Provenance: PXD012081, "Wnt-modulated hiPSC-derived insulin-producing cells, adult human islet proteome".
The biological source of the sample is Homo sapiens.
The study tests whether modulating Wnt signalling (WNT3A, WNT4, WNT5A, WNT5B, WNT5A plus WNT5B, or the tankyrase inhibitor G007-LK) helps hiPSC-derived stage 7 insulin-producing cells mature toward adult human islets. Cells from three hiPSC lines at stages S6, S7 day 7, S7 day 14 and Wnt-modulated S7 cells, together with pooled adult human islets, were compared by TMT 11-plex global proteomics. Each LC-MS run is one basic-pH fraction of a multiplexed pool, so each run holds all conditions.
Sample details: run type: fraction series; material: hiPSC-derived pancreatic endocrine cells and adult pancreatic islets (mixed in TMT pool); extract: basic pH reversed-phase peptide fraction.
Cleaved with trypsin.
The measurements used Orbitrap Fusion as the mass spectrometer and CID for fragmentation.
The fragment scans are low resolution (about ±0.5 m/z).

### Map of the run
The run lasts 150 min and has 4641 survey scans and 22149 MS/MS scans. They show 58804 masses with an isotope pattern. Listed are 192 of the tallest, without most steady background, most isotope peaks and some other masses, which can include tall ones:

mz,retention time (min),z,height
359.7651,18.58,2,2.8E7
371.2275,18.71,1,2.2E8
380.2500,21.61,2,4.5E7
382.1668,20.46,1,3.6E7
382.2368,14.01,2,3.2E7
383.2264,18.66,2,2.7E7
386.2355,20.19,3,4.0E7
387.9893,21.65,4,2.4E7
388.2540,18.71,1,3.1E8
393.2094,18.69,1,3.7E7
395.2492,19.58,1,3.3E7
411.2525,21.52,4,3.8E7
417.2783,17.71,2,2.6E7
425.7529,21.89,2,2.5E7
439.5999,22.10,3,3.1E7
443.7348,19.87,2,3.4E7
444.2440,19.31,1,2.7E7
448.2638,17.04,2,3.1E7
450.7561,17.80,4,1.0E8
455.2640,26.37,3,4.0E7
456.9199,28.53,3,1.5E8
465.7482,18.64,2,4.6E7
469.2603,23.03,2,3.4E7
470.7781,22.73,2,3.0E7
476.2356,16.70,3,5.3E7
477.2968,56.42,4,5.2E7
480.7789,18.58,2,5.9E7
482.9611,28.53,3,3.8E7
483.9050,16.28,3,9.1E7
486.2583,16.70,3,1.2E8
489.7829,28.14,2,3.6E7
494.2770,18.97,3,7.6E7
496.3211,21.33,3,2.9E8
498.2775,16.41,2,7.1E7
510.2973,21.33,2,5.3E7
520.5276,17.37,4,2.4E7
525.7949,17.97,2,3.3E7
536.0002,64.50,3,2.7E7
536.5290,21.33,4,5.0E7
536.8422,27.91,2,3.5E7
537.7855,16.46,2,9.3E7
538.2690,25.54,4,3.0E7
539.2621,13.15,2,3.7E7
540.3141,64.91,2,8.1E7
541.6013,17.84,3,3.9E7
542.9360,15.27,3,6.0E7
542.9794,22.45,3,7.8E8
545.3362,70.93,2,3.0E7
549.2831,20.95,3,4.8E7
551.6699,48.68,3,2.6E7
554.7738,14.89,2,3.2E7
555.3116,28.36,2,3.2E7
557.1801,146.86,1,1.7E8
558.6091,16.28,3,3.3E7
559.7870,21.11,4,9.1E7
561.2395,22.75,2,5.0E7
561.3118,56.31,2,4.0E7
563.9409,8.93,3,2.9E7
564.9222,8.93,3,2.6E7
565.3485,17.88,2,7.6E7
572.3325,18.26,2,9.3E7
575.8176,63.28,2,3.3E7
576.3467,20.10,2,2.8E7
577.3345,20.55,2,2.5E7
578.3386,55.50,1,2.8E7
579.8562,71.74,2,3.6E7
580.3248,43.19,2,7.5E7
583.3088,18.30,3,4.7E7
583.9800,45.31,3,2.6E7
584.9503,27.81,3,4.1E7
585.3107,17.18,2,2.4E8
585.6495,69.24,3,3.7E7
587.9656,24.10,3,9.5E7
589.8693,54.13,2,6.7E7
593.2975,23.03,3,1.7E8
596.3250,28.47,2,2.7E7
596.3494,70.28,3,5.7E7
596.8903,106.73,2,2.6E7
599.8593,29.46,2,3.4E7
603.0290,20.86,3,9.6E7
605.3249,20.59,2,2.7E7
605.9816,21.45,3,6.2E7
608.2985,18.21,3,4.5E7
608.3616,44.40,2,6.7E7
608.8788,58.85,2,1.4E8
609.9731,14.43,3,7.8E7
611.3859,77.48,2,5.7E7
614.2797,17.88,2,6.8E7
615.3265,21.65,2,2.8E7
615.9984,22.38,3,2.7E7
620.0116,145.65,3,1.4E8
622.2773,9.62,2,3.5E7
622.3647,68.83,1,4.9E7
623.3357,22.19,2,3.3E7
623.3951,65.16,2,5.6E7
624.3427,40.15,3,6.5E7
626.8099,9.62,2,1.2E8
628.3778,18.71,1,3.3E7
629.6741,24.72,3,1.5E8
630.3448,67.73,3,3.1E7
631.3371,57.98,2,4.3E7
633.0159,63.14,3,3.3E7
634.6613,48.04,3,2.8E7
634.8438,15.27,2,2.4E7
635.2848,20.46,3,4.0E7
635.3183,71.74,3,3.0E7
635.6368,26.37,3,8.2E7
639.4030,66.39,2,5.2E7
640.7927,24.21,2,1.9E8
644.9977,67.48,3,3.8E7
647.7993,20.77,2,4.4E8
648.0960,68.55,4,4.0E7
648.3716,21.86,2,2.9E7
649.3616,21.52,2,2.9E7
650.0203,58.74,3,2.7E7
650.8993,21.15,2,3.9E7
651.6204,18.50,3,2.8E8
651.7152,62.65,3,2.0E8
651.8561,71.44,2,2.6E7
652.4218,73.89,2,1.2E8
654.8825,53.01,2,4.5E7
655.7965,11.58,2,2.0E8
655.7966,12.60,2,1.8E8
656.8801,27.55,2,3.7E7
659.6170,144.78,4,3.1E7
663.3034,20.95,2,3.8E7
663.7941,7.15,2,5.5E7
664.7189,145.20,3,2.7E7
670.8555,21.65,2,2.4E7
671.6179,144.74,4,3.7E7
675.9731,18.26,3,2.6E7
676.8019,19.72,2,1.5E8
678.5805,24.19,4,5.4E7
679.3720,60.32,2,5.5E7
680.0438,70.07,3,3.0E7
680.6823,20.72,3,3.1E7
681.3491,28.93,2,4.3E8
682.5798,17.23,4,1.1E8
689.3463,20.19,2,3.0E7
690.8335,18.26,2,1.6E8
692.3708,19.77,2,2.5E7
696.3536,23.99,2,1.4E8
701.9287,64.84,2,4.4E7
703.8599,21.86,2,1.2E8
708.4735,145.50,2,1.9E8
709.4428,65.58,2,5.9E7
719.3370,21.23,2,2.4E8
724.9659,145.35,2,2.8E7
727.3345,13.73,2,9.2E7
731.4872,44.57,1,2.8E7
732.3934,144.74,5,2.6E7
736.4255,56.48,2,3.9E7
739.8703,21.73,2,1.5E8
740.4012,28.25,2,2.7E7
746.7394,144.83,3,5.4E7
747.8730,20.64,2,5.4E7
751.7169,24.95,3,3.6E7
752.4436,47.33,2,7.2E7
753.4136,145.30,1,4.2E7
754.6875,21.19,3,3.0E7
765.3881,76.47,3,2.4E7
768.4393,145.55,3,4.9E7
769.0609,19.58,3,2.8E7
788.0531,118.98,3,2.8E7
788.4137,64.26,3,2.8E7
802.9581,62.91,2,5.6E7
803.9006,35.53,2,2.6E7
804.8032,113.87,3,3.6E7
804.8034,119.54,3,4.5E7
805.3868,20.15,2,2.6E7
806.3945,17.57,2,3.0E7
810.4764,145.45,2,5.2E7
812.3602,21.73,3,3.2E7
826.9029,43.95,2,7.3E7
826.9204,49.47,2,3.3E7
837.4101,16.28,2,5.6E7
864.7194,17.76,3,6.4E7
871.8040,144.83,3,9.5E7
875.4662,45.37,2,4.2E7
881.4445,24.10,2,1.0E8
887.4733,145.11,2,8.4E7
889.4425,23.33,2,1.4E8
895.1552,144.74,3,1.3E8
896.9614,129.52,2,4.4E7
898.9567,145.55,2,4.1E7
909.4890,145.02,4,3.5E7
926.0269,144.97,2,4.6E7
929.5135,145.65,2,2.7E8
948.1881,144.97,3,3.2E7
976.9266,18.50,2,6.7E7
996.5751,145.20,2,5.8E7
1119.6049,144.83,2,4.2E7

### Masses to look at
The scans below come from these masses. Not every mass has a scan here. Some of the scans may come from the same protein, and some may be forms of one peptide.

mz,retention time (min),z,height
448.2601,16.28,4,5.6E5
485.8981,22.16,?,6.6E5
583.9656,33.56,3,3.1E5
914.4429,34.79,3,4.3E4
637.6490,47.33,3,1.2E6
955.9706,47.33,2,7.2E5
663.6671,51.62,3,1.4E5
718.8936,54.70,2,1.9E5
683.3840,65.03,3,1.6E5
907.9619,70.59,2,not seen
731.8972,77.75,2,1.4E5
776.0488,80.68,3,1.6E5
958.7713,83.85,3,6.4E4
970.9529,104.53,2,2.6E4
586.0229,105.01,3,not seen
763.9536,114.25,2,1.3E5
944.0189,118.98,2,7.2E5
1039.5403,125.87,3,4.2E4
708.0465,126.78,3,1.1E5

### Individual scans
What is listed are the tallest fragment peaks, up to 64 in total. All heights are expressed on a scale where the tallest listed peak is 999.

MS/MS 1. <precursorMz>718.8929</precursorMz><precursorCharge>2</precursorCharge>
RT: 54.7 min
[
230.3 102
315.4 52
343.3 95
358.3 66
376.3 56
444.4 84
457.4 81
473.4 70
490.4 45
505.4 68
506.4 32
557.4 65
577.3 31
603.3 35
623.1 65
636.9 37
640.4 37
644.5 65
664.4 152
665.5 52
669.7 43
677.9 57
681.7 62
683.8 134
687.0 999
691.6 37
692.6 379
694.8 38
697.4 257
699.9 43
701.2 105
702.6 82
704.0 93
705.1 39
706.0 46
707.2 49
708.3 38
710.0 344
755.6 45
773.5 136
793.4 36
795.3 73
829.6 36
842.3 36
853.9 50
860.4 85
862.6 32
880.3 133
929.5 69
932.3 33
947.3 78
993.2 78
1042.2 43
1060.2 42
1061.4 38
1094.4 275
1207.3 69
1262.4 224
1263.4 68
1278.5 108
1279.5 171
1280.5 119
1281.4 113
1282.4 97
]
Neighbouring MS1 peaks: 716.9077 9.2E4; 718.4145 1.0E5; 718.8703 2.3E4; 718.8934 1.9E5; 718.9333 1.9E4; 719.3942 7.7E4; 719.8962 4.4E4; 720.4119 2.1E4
Peptide candidates:
#1 [TMT6plex]-LTISESSISDR | 99%
Source protein: RING finger and SPRY domain-containing protein 1 (RSPRY1, Q96DX4)
Identified fragments:
  343.3 b1
  444.4 b2
  557.4 b3
  577.3 y5
  644.5 b4
  664.4 y6
  665.5 y6 13C
  710.0 precursor-H2O++
  773.5 b5
  793.4 y7
  842.3 b6-H2O
  860.4 b6
  880.3 y8
  929.5 b7-H2O
  947.3 b7
  1094.4 y10
  1262.4 b10
  1263.4 b10 13C

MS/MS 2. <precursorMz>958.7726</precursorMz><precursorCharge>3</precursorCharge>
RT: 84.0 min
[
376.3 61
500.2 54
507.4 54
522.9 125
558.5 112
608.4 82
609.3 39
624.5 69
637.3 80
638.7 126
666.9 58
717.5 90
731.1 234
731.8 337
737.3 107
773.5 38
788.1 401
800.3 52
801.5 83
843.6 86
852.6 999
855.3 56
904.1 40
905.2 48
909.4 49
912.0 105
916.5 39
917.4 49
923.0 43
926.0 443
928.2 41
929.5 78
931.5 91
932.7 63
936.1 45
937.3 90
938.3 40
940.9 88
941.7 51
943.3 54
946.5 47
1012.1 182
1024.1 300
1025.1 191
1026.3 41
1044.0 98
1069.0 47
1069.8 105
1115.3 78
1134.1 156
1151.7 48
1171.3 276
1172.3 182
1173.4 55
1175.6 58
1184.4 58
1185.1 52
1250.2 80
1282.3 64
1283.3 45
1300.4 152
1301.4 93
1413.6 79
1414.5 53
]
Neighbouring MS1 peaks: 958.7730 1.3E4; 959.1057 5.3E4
Peptide candidates:
#1 [TMT6plex]-GGGVHYEDAC[Carbamidomethyl]GELEFGDDETMK[TMT6plex] | 99%
Source protein: Sodium/calcium exchanger 2 (SLC8A2, Q9UPR5)
Identified fragments:
  376.3 y1
  500.2 b4
  522.9 b8++
  558.5 b9++
  608.4 y3
  609.3 y3 13C
  637.3 b5
  638.7 b10++
  666.9 b11++
  731.1 b12++
  737.3 y4
  788.1 b13++
  852.6 b14++
  926.0 b15++
  1012.1 b17++
  1024.1 y7
  1025.1 y7 13C
  1069.8 b18++
  1115.3 b9
  1134.1 b19++
  1171.3 y8
  1172.3 y8 13C
  1184.4 b20++
  1282.3 y9-H2O
  1300.4 y9
  1301.4 y9 13C
  1413.6 y10
  1414.5 y10 13C

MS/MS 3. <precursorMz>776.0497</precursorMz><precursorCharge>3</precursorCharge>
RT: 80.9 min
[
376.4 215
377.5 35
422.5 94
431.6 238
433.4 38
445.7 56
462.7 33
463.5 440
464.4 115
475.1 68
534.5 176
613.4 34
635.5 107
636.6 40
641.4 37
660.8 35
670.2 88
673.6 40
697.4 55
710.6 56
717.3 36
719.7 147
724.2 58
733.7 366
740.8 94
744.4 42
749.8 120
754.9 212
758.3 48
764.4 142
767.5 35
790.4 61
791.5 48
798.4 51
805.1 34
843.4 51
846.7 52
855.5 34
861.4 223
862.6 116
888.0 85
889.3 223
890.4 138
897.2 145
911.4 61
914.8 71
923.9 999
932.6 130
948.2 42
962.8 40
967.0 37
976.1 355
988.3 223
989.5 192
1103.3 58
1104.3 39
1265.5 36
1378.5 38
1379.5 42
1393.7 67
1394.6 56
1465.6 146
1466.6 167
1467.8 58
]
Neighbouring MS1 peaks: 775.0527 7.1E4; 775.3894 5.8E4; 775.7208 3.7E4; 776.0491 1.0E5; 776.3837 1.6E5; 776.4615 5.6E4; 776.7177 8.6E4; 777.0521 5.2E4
Peptide candidates:
#1 [TMT6plex]-YYYAVVDC[Carbamidomethyl]DSPETASK[TMT6plex] | 99%
Source protein: ESF1 homolog (ESF1, Q9H501)
Identified fragments:
  376.4 y1
  377.5 y1 13C
  431.6 y6++
  463.5 y2
  464.4 y2 13C
  475.1 y7++
  534.5 y3
  635.5 y4
  636.6 y4 13C
  670.2 y10++
  719.7 y11++
  733.7 b10++
  764.4 y5
  790.4 b4
  846.7 b12++
  861.4 y6
  888.0 b13-H2O++
  889.3 b5
  890.4 b5 13C
  897.2 b13++
  923.9 b14-H2O++
  932.6 b14++
  976.1 b15++
  1378.5 b9
  1465.6 b10
  1466.6 b10 13C

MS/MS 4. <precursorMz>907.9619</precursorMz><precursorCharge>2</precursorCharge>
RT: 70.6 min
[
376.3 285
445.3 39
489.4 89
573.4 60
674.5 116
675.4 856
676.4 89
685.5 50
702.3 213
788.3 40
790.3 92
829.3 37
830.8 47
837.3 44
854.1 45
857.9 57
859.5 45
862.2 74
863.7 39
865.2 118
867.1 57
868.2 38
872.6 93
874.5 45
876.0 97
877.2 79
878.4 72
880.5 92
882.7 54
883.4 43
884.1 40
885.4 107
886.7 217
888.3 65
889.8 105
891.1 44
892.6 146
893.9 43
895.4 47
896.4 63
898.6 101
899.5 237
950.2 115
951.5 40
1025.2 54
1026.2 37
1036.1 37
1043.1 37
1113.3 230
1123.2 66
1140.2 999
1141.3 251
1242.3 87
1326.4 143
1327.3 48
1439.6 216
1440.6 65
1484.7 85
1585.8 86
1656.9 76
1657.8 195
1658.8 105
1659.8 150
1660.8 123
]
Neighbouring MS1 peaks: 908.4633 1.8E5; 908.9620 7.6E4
Peptide candidates:
#1 [TMT6plex]-TNQEYC[Carbamidomethyl]DWIK[TMT6plex] | 99%
Source protein: Ubiquitin thioesterase OTU1 (YOD1, Q5VVQ6)
Identified fragments:
  376.3 y1
  445.3 b2
  489.4 y2
  573.4 b3
  675.4 y3
  676.4 y3 13C
  702.3 b4
  790.3 y4
  837.3 a5
  865.2 b5
  898.6 precursor-H2O++
  950.2 y5
  1025.2 b6
  1026.2 b6 13C
  1113.3 y6
  1123.2 b7-NH3
  1140.2 b7
  1141.3 b7 13C
  1242.3 y7
  1326.4 b8
  1327.3 b8 13C
  1439.6 b9
  1440.6 b9 13C
  1484.7 y9

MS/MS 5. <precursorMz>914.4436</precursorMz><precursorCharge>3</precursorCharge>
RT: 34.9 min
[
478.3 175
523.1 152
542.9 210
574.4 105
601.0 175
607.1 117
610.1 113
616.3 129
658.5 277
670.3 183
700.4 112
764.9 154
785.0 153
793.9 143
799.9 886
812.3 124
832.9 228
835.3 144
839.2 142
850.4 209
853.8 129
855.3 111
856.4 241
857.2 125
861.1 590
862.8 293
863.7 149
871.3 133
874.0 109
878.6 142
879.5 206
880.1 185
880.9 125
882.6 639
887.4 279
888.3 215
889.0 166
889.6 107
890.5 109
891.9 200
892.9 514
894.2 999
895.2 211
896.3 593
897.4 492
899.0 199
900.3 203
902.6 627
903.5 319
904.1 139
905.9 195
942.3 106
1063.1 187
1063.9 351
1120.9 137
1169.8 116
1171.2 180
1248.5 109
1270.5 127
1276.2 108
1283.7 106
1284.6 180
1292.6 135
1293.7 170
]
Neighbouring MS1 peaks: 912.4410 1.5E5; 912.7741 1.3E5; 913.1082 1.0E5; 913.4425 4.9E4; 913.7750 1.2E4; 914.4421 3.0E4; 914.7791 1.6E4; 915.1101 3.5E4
Peptide candidates:
#1 [TMT6plex]-DRDTQNLQAQEEEREFYNAR | 99%
Source protein: Smad nuclear-interacting protein 1 (SNIP1, Q8TAD8)
Identified fragments:
  523.1 y4
  542.9 y8++
  601.0 b8++
  616.3 b3
  670.3 y5
  700.4 b10++ or b4-NH3
  764.9 b11++
  799.9 y19+++
  835.3 y13++
  891.9 y14++
  894.2 b13++
  1063.9 y17++
  1120.9 y18++
  1248.5 b18++

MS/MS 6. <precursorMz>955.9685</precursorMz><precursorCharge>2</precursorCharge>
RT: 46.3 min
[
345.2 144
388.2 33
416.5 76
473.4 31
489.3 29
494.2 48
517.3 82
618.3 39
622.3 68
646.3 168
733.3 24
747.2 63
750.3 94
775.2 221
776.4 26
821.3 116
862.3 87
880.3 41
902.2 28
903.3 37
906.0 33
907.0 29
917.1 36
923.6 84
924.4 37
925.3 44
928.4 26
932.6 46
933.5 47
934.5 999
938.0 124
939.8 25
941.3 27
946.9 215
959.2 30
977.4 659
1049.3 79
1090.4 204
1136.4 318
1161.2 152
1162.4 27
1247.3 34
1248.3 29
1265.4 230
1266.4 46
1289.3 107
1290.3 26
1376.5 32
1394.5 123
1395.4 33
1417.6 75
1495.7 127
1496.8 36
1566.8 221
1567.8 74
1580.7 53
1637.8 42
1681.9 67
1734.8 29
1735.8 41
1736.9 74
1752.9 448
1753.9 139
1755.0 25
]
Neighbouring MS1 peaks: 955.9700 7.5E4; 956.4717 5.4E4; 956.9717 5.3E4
Peptide candidates:
#1 [TMT6plex]-DATEESDLAQQYGVR | 99%
Source protein: Protein disulfide-isomerase (P4HB, P07237)
Identified fragments:
  345.2 b1
  388.2 a2
  489.3 a3
  494.2 y4
  517.3 b3
  618.3 a4
  622.3 y5
  646.3 b4
  733.3 y6-NH3
  747.2 a5
  750.3 y6
  775.2 b5
  821.3 y7
  862.3 b6
  934.5 y8
  946.9 precursor-H2O++
  959.2 b7-H2O
  977.4 b7
  1049.3 y9
  1090.4 b8
  1136.4 y10
  1161.2 b9
  1162.4 b9 13C
  1265.4 y11
  1266.4 y11 13C
  1289.3 b10
  1290.3 b10 13C
  1376.5 y12-H2O
  1394.5 y12
  1395.4 y12 13C
  1417.6 b11
  1495.7 y13
  1496.8 y13 13C
  1566.8 y14
  1567.8 y14 13C
  1580.7 b12
  1637.8 b13
  1736.9 b14

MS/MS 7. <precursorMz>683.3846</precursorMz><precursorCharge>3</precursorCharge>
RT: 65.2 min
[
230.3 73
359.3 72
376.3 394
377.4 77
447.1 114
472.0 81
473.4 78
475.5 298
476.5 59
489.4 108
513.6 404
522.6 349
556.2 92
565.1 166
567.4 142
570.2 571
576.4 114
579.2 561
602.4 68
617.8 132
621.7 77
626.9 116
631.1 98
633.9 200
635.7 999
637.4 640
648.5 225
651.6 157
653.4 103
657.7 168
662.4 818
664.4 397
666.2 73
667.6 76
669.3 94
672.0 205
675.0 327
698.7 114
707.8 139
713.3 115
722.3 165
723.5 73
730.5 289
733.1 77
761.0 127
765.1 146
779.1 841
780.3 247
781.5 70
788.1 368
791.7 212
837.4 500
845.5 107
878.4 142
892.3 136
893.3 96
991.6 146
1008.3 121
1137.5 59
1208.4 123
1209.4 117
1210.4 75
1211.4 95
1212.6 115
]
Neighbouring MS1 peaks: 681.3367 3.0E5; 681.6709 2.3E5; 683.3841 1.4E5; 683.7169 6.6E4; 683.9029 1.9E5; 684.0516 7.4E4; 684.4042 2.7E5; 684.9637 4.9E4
Peptide candidates:
#1 [TMT6plex]-HQVAYNTLIGSC[Carbamidomethyl]VK[TMT6plex] | 99%
Source protein: Mediator of RNA polymerase II transcription subunit 1 (MED1, Q15648)
Identified fragments:
  359.3 y1-NH3
  376.3 y1
  377.4 y1 13C
  447.1 y6++
  472.0 b6++
  475.5 y2
  476.5 y2 13C
  513.6 b7-H2O++
  522.6 b7++
  570.2 b8-H2O++
  576.4 b3-H2O
  579.2 b8++
  635.7 b9++ or y3
  648.5 b4-NH3
  698.7 b11-H2O++
  707.8 b11++
  722.3 y4
  837.4 b13++

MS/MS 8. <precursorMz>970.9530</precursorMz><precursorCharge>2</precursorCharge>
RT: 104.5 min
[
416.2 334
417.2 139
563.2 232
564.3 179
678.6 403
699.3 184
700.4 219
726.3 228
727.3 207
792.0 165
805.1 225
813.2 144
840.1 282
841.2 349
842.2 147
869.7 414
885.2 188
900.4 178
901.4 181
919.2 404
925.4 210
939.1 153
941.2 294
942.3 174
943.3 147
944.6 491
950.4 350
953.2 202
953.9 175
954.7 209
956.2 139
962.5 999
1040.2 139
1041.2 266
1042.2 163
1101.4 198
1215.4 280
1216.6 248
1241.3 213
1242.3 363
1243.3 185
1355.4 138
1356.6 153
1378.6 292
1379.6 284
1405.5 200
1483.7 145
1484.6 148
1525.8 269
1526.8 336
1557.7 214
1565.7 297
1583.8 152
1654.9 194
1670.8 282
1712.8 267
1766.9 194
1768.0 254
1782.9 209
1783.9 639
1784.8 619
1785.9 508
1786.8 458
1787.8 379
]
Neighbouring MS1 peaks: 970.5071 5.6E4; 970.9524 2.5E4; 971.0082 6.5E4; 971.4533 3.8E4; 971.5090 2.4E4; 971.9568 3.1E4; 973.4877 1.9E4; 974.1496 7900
Peptide candidates:
#1 [TMT6plex]-FC[Carbamidomethyl]YGQC[Carbamidomethyl]NSFYIPR | 90%
Source protein: Gremlin-1 (GREM1, O60565) (or a close relative)
Identified fragments:
  700.4 b3
  885.2 b5
  1766.9 b12
  1768.0 b12 13C

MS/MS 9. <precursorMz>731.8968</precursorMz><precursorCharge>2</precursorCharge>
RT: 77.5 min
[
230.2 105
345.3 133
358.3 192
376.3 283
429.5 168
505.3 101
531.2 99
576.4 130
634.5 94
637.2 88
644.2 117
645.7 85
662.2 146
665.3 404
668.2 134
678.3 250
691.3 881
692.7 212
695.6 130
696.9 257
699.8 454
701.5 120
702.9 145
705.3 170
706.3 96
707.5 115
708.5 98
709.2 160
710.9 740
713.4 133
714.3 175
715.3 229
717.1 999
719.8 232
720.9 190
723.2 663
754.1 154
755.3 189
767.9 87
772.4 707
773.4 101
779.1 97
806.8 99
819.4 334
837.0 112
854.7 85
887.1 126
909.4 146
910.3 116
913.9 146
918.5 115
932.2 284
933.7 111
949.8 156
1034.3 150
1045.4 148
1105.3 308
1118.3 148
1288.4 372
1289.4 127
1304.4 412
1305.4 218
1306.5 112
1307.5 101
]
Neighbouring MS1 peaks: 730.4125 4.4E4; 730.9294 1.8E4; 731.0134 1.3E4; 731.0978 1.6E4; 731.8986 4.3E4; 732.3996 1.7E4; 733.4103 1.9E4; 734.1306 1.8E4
Peptide candidates:
#1 [TMT6plex]-QAFDQILQDR | 99%
Source protein: Integrin alpha-2 (ITGA2, P17301)
Identified fragments:
  358.3 b1
  531.2 y4
  576.4 b3
  644.2 y5
  691.3 b4
  723.2 precursor-H2O++
  772.4 y6
  773.4 y6 13C
  819.4 b5
  1034.3 y8
  1045.4 b7
  1105.3 y9
  1288.4 b9
  1289.4 b9 13C

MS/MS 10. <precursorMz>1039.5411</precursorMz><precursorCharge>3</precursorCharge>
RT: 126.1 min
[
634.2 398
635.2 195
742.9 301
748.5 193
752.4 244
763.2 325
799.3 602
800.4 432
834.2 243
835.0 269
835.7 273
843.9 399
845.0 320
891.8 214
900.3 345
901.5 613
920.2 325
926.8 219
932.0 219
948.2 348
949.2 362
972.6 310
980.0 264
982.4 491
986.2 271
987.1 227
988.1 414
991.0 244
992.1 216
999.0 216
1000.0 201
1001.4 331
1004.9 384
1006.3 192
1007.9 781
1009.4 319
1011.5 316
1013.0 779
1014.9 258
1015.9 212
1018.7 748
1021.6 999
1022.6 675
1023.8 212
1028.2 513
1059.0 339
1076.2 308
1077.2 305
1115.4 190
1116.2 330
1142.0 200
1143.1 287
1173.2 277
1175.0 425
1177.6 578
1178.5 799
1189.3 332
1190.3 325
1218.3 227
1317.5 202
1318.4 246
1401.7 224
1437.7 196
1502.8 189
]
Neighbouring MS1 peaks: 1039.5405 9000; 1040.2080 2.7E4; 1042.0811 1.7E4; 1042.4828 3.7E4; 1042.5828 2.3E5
Peptide candidates:
#1 [TMT6plex]-NPATSVTSQGTQTLALQLQNAETQTER | 99%
Source protein: Activating molecule in BECN1-regulated autophagy protein 1 (AMBRA1, Q9C0C7)
Identified fragments:
  634.2 y5
  635.2 y5 13C
  763.2 y6
  799.3 b6
  834.2 y7
  835.0 b15-H2O++
  843.9 b15++
  900.3 b7 or b16++
  948.2 y8
  1001.4 y18++
  1076.2 y9
  1115.4 b9
  1142.0 b20++
  1177.6 b21++
  1189.3 y10
  1317.5 y11
  1401.7 b12

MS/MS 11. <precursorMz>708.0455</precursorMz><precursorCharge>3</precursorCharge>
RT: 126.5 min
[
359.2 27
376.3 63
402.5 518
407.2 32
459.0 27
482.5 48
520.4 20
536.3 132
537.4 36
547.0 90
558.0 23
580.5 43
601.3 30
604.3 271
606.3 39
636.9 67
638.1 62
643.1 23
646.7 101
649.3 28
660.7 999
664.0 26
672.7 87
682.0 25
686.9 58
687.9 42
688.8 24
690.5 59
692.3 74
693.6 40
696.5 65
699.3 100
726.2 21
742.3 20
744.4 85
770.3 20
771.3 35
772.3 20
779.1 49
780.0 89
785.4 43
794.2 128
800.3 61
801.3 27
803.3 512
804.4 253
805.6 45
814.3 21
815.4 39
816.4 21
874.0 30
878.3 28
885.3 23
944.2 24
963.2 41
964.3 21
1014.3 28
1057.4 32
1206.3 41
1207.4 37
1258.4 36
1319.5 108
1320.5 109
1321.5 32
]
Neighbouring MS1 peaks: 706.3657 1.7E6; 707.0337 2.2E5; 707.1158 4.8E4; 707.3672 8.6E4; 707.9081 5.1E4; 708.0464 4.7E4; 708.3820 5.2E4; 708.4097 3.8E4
Peptide candidates:
#1 [TMT6plex]-QAEEIYENIPGLC[Carbamidomethyl]K[TMT6plex] | 99%
Source protein: Ran-binding protein 6 (RANBP6, O60518)
Identified fragments:
  376.3 y1
  402.5 y5++
  536.3 y2
  537.4 y2 13C
  547.0 b7++
  604.3 b8++
  649.3 y3
  660.7 b9++
  794.2 b12++
  800.3 b5
  801.3 b5 13C
  803.3 y5
  804.4 y5 13C
  1319.5 b9
  1320.5 b9 13C

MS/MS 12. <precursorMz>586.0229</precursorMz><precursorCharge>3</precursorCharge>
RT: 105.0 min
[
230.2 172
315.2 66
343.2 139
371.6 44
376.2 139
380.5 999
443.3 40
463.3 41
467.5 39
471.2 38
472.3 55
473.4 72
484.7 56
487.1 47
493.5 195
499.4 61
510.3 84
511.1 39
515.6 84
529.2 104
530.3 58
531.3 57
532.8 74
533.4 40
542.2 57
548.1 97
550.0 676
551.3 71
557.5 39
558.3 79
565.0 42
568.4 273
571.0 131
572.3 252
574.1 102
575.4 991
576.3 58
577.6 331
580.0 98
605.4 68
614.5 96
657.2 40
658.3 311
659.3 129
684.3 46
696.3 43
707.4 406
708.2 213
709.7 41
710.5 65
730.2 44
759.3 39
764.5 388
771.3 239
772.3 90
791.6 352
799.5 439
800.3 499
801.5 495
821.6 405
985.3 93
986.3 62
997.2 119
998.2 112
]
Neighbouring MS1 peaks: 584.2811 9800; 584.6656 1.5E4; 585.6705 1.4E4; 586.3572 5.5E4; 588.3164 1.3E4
Peptide candidates:
#1 [TMT6plex]-IWEIPEGGLK[TMT6plex]R | 99%
Source protein: Coronin-2B (CORO2B, Q9UQ03)
Identified fragments:
  315.2 a1
  343.2 b1
  380.5 y5++
  493.5 y7++
  529.2 b2
  550.0 y8++
  580.0 precursor-H2O+++
  614.5 y9++
  658.3 b3
  659.3 b3 13C
  707.4 y10++
  759.3 y5
  771.3 b4
  772.3 b4 13C
  791.6 b10++
  985.3 y7
  986.3 y7 13C

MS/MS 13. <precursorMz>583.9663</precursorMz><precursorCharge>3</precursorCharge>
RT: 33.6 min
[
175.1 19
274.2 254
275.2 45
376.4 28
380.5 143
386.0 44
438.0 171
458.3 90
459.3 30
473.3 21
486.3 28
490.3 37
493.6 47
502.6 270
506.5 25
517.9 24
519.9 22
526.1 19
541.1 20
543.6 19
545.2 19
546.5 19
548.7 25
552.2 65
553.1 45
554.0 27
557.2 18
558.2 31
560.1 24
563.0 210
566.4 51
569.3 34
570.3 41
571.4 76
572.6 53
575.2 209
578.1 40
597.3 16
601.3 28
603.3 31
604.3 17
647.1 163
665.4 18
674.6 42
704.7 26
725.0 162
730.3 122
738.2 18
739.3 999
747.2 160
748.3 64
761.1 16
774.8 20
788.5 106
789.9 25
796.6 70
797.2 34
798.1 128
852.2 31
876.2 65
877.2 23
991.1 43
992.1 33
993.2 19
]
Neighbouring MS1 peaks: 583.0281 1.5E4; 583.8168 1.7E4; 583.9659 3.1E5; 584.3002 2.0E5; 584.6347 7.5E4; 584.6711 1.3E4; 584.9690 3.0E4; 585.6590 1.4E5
Peptide candidates:
#1 [TMT6plex]-IDSSDEDRISEVR | 99%
Source protein: Synaptojanin-1 (SYNJ1, O43426)
Identified fragments:
  274.2 y2
  380.5 y6++
  438.0 y7++
  458.3 b2
  459.3 b2 13C
  490.3 y4
  502.6 y8++
  647.1 y11++
  739.3 b11++
  747.2 b5
  748.3 b5 13C
  788.5 b12++

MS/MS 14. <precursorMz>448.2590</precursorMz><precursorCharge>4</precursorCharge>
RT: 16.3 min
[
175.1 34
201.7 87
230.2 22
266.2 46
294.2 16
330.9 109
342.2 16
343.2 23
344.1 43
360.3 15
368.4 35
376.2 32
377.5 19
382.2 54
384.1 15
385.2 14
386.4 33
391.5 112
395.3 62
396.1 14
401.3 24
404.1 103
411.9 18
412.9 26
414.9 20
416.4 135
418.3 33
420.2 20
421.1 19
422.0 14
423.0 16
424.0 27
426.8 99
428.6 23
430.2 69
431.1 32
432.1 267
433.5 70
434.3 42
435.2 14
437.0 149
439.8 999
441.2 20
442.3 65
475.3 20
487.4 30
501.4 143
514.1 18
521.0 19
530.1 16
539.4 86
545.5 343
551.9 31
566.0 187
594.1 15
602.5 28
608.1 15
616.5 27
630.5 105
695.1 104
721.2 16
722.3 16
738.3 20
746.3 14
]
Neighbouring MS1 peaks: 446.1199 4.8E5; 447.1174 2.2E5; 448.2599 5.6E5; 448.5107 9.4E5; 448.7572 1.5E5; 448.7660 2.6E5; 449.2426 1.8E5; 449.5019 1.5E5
Peptide candidates:
#1 [TMT6plex]-K[TMT6plex]LTAEEEEARR | 99%
Source protein: Sodium/calcium exchanger 2 (SLC8A2, Q9UPR5)
Identified fragments:
  175.1 y1
  201.7 y3++
  395.3 y6++
  437.0 b4++
  501.4 b5++
  539.4 b10+++
  545.5 y9++
  566.0 b6++
  602.5 y10++
  630.5 b7++
  695.1 b8++

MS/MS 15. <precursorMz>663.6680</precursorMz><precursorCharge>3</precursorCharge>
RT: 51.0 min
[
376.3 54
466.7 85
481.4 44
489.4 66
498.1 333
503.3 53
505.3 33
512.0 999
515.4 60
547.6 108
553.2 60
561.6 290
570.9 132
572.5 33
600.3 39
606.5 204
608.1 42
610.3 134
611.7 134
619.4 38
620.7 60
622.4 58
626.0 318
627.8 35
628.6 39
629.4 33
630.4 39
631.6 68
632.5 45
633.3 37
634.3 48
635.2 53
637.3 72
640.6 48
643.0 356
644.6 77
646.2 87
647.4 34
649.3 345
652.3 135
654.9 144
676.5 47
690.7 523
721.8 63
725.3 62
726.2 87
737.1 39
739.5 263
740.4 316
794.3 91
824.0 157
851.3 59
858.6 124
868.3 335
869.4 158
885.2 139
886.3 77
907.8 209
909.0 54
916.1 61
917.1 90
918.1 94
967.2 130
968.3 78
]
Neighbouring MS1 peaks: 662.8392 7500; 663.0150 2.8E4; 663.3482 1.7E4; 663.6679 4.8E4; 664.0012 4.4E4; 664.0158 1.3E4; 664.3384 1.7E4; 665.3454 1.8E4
Peptide candidates:
#1 [TMT6plex]-YFANC[Carbamidomethyl]HVEEVPPAAR | 99%
Source protein: Dehydrogenase/reductase SDR family member 13 (DHRS13, Q6UX07)
Identified fragments:
  512.0 b6++
  561.6 b7++
  610.3 y6
  626.0 b8++
  690.7 b9++
  739.5 y7
  868.3 y8
  869.4 y8 13C
  885.2 b5
  886.3 b5 13C
  907.8 b14++

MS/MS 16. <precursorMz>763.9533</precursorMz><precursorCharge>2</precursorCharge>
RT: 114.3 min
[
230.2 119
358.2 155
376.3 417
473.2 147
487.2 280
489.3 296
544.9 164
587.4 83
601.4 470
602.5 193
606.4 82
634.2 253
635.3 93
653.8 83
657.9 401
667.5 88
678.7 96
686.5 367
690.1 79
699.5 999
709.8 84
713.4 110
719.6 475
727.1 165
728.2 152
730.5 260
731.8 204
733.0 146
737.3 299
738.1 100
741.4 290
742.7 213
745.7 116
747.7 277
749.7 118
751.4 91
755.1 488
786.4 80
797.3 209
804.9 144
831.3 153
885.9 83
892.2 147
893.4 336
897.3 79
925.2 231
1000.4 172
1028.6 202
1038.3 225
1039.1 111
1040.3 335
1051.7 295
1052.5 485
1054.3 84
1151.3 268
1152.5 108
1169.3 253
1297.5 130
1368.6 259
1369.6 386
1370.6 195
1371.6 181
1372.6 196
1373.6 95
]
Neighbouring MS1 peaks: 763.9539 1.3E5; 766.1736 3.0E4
Peptide candidates:
#1 [TMT6plex]-QEFYQLLK[TMT6plex] | 99%
Source protein: Ran-binding protein 6 (RANBP6, O60518)
Identified fragments:
  358.2 b1
  376.3 y1
  487.2 b2
  489.3 y2
  606.4 a3
  634.2 b3
  635.3 b3 13C
  713.4 y4-NH3
  730.5 y4
  755.1 precursor-H2O++
  797.3 b4
  893.4 y5
  897.3 a5
  925.2 b5
  1038.3 b6
  1039.1 b6 13C
  1040.3 y6
  1169.3 y7

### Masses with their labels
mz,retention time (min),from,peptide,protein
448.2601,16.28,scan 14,[TMT6plex]-K[TMT6plex]LTAEEEEARR,SLC8A2
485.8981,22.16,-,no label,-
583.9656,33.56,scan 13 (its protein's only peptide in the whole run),[TMT6plex]-IDSSDEDRISEVR,SYNJ1 (rests on one peptide)
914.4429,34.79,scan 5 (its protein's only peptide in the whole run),[TMT6plex]-DRDTQNLQAQEEEREFYNAR,SNIP1 (rests on one peptide)
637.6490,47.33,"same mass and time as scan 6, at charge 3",[TMT6plex]-DATEESDLAQQYGVR,P4HB
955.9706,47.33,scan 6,[TMT6plex]-DATEESDLAQQYGVR,P4HB
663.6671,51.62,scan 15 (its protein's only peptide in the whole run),[TMT6plex]-YFANC[Carbamidomethyl]HVEEVPPAAR,DHRS13 (rests on one peptide)
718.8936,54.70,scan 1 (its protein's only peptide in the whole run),[TMT6plex]-LTISESSISDR,RSPRY1 (rests on one peptide)
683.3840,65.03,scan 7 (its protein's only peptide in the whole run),[TMT6plex]-HQVAYNTLIGSC[Carbamidomethyl]VK[TMT6plex],MED1 (rests on one peptide)
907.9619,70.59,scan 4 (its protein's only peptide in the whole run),[TMT6plex]-TNQEYC[Carbamidomethyl]DWIK[TMT6plex],YOD1 (rests on one peptide)
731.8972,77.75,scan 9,[TMT6plex]-QAFDQILQDR,ITGA2
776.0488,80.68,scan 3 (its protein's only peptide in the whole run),[TMT6plex]-YYYAVVDC[Carbamidomethyl]DSPETASK[TMT6plex],ESF1 (rests on one peptide)
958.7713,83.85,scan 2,[TMT6plex]-GGGVHYEDAC[Carbamidomethyl]GELEFGDDETMK[TMT6plex],SLC8A2
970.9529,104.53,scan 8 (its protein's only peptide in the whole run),[TMT6plex]-FC[Carbamidomethyl]YGQC[Carbamidomethyl]NSFYIPR,GREM1 (or a close relative) (rests on one peptide)
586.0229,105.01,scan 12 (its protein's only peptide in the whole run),[TMT6plex]-IWEIPEGGLK[TMT6plex]R,CORO2B (rests on one peptide)
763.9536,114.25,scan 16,[TMT6plex]-QEFYQLLK[TMT6plex],RANBP6
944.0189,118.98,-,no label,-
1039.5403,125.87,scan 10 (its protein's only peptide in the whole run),[TMT6plex]-NPATSVTSQGTQTLALQLQNAETQTER,AMBRA1 (rests on one peptide)
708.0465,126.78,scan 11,[TMT6plex]-QAEEIYENIPGLC[Carbamidomethyl]K[TMT6plex],RANBP6

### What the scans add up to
- Scans 2 and 14: 2 peptides of Sodium/calcium exchanger 2 (SLC8A2, Q9UPR5). These scans cover residues 568-589 and 634-644 of its 921 residues.
- Scans 11 and 16: 2 peptides of Ran-binding protein 6 (RANBP6, O60518). These scans cover residues 17-24 and 36-49 of its 1105 residues.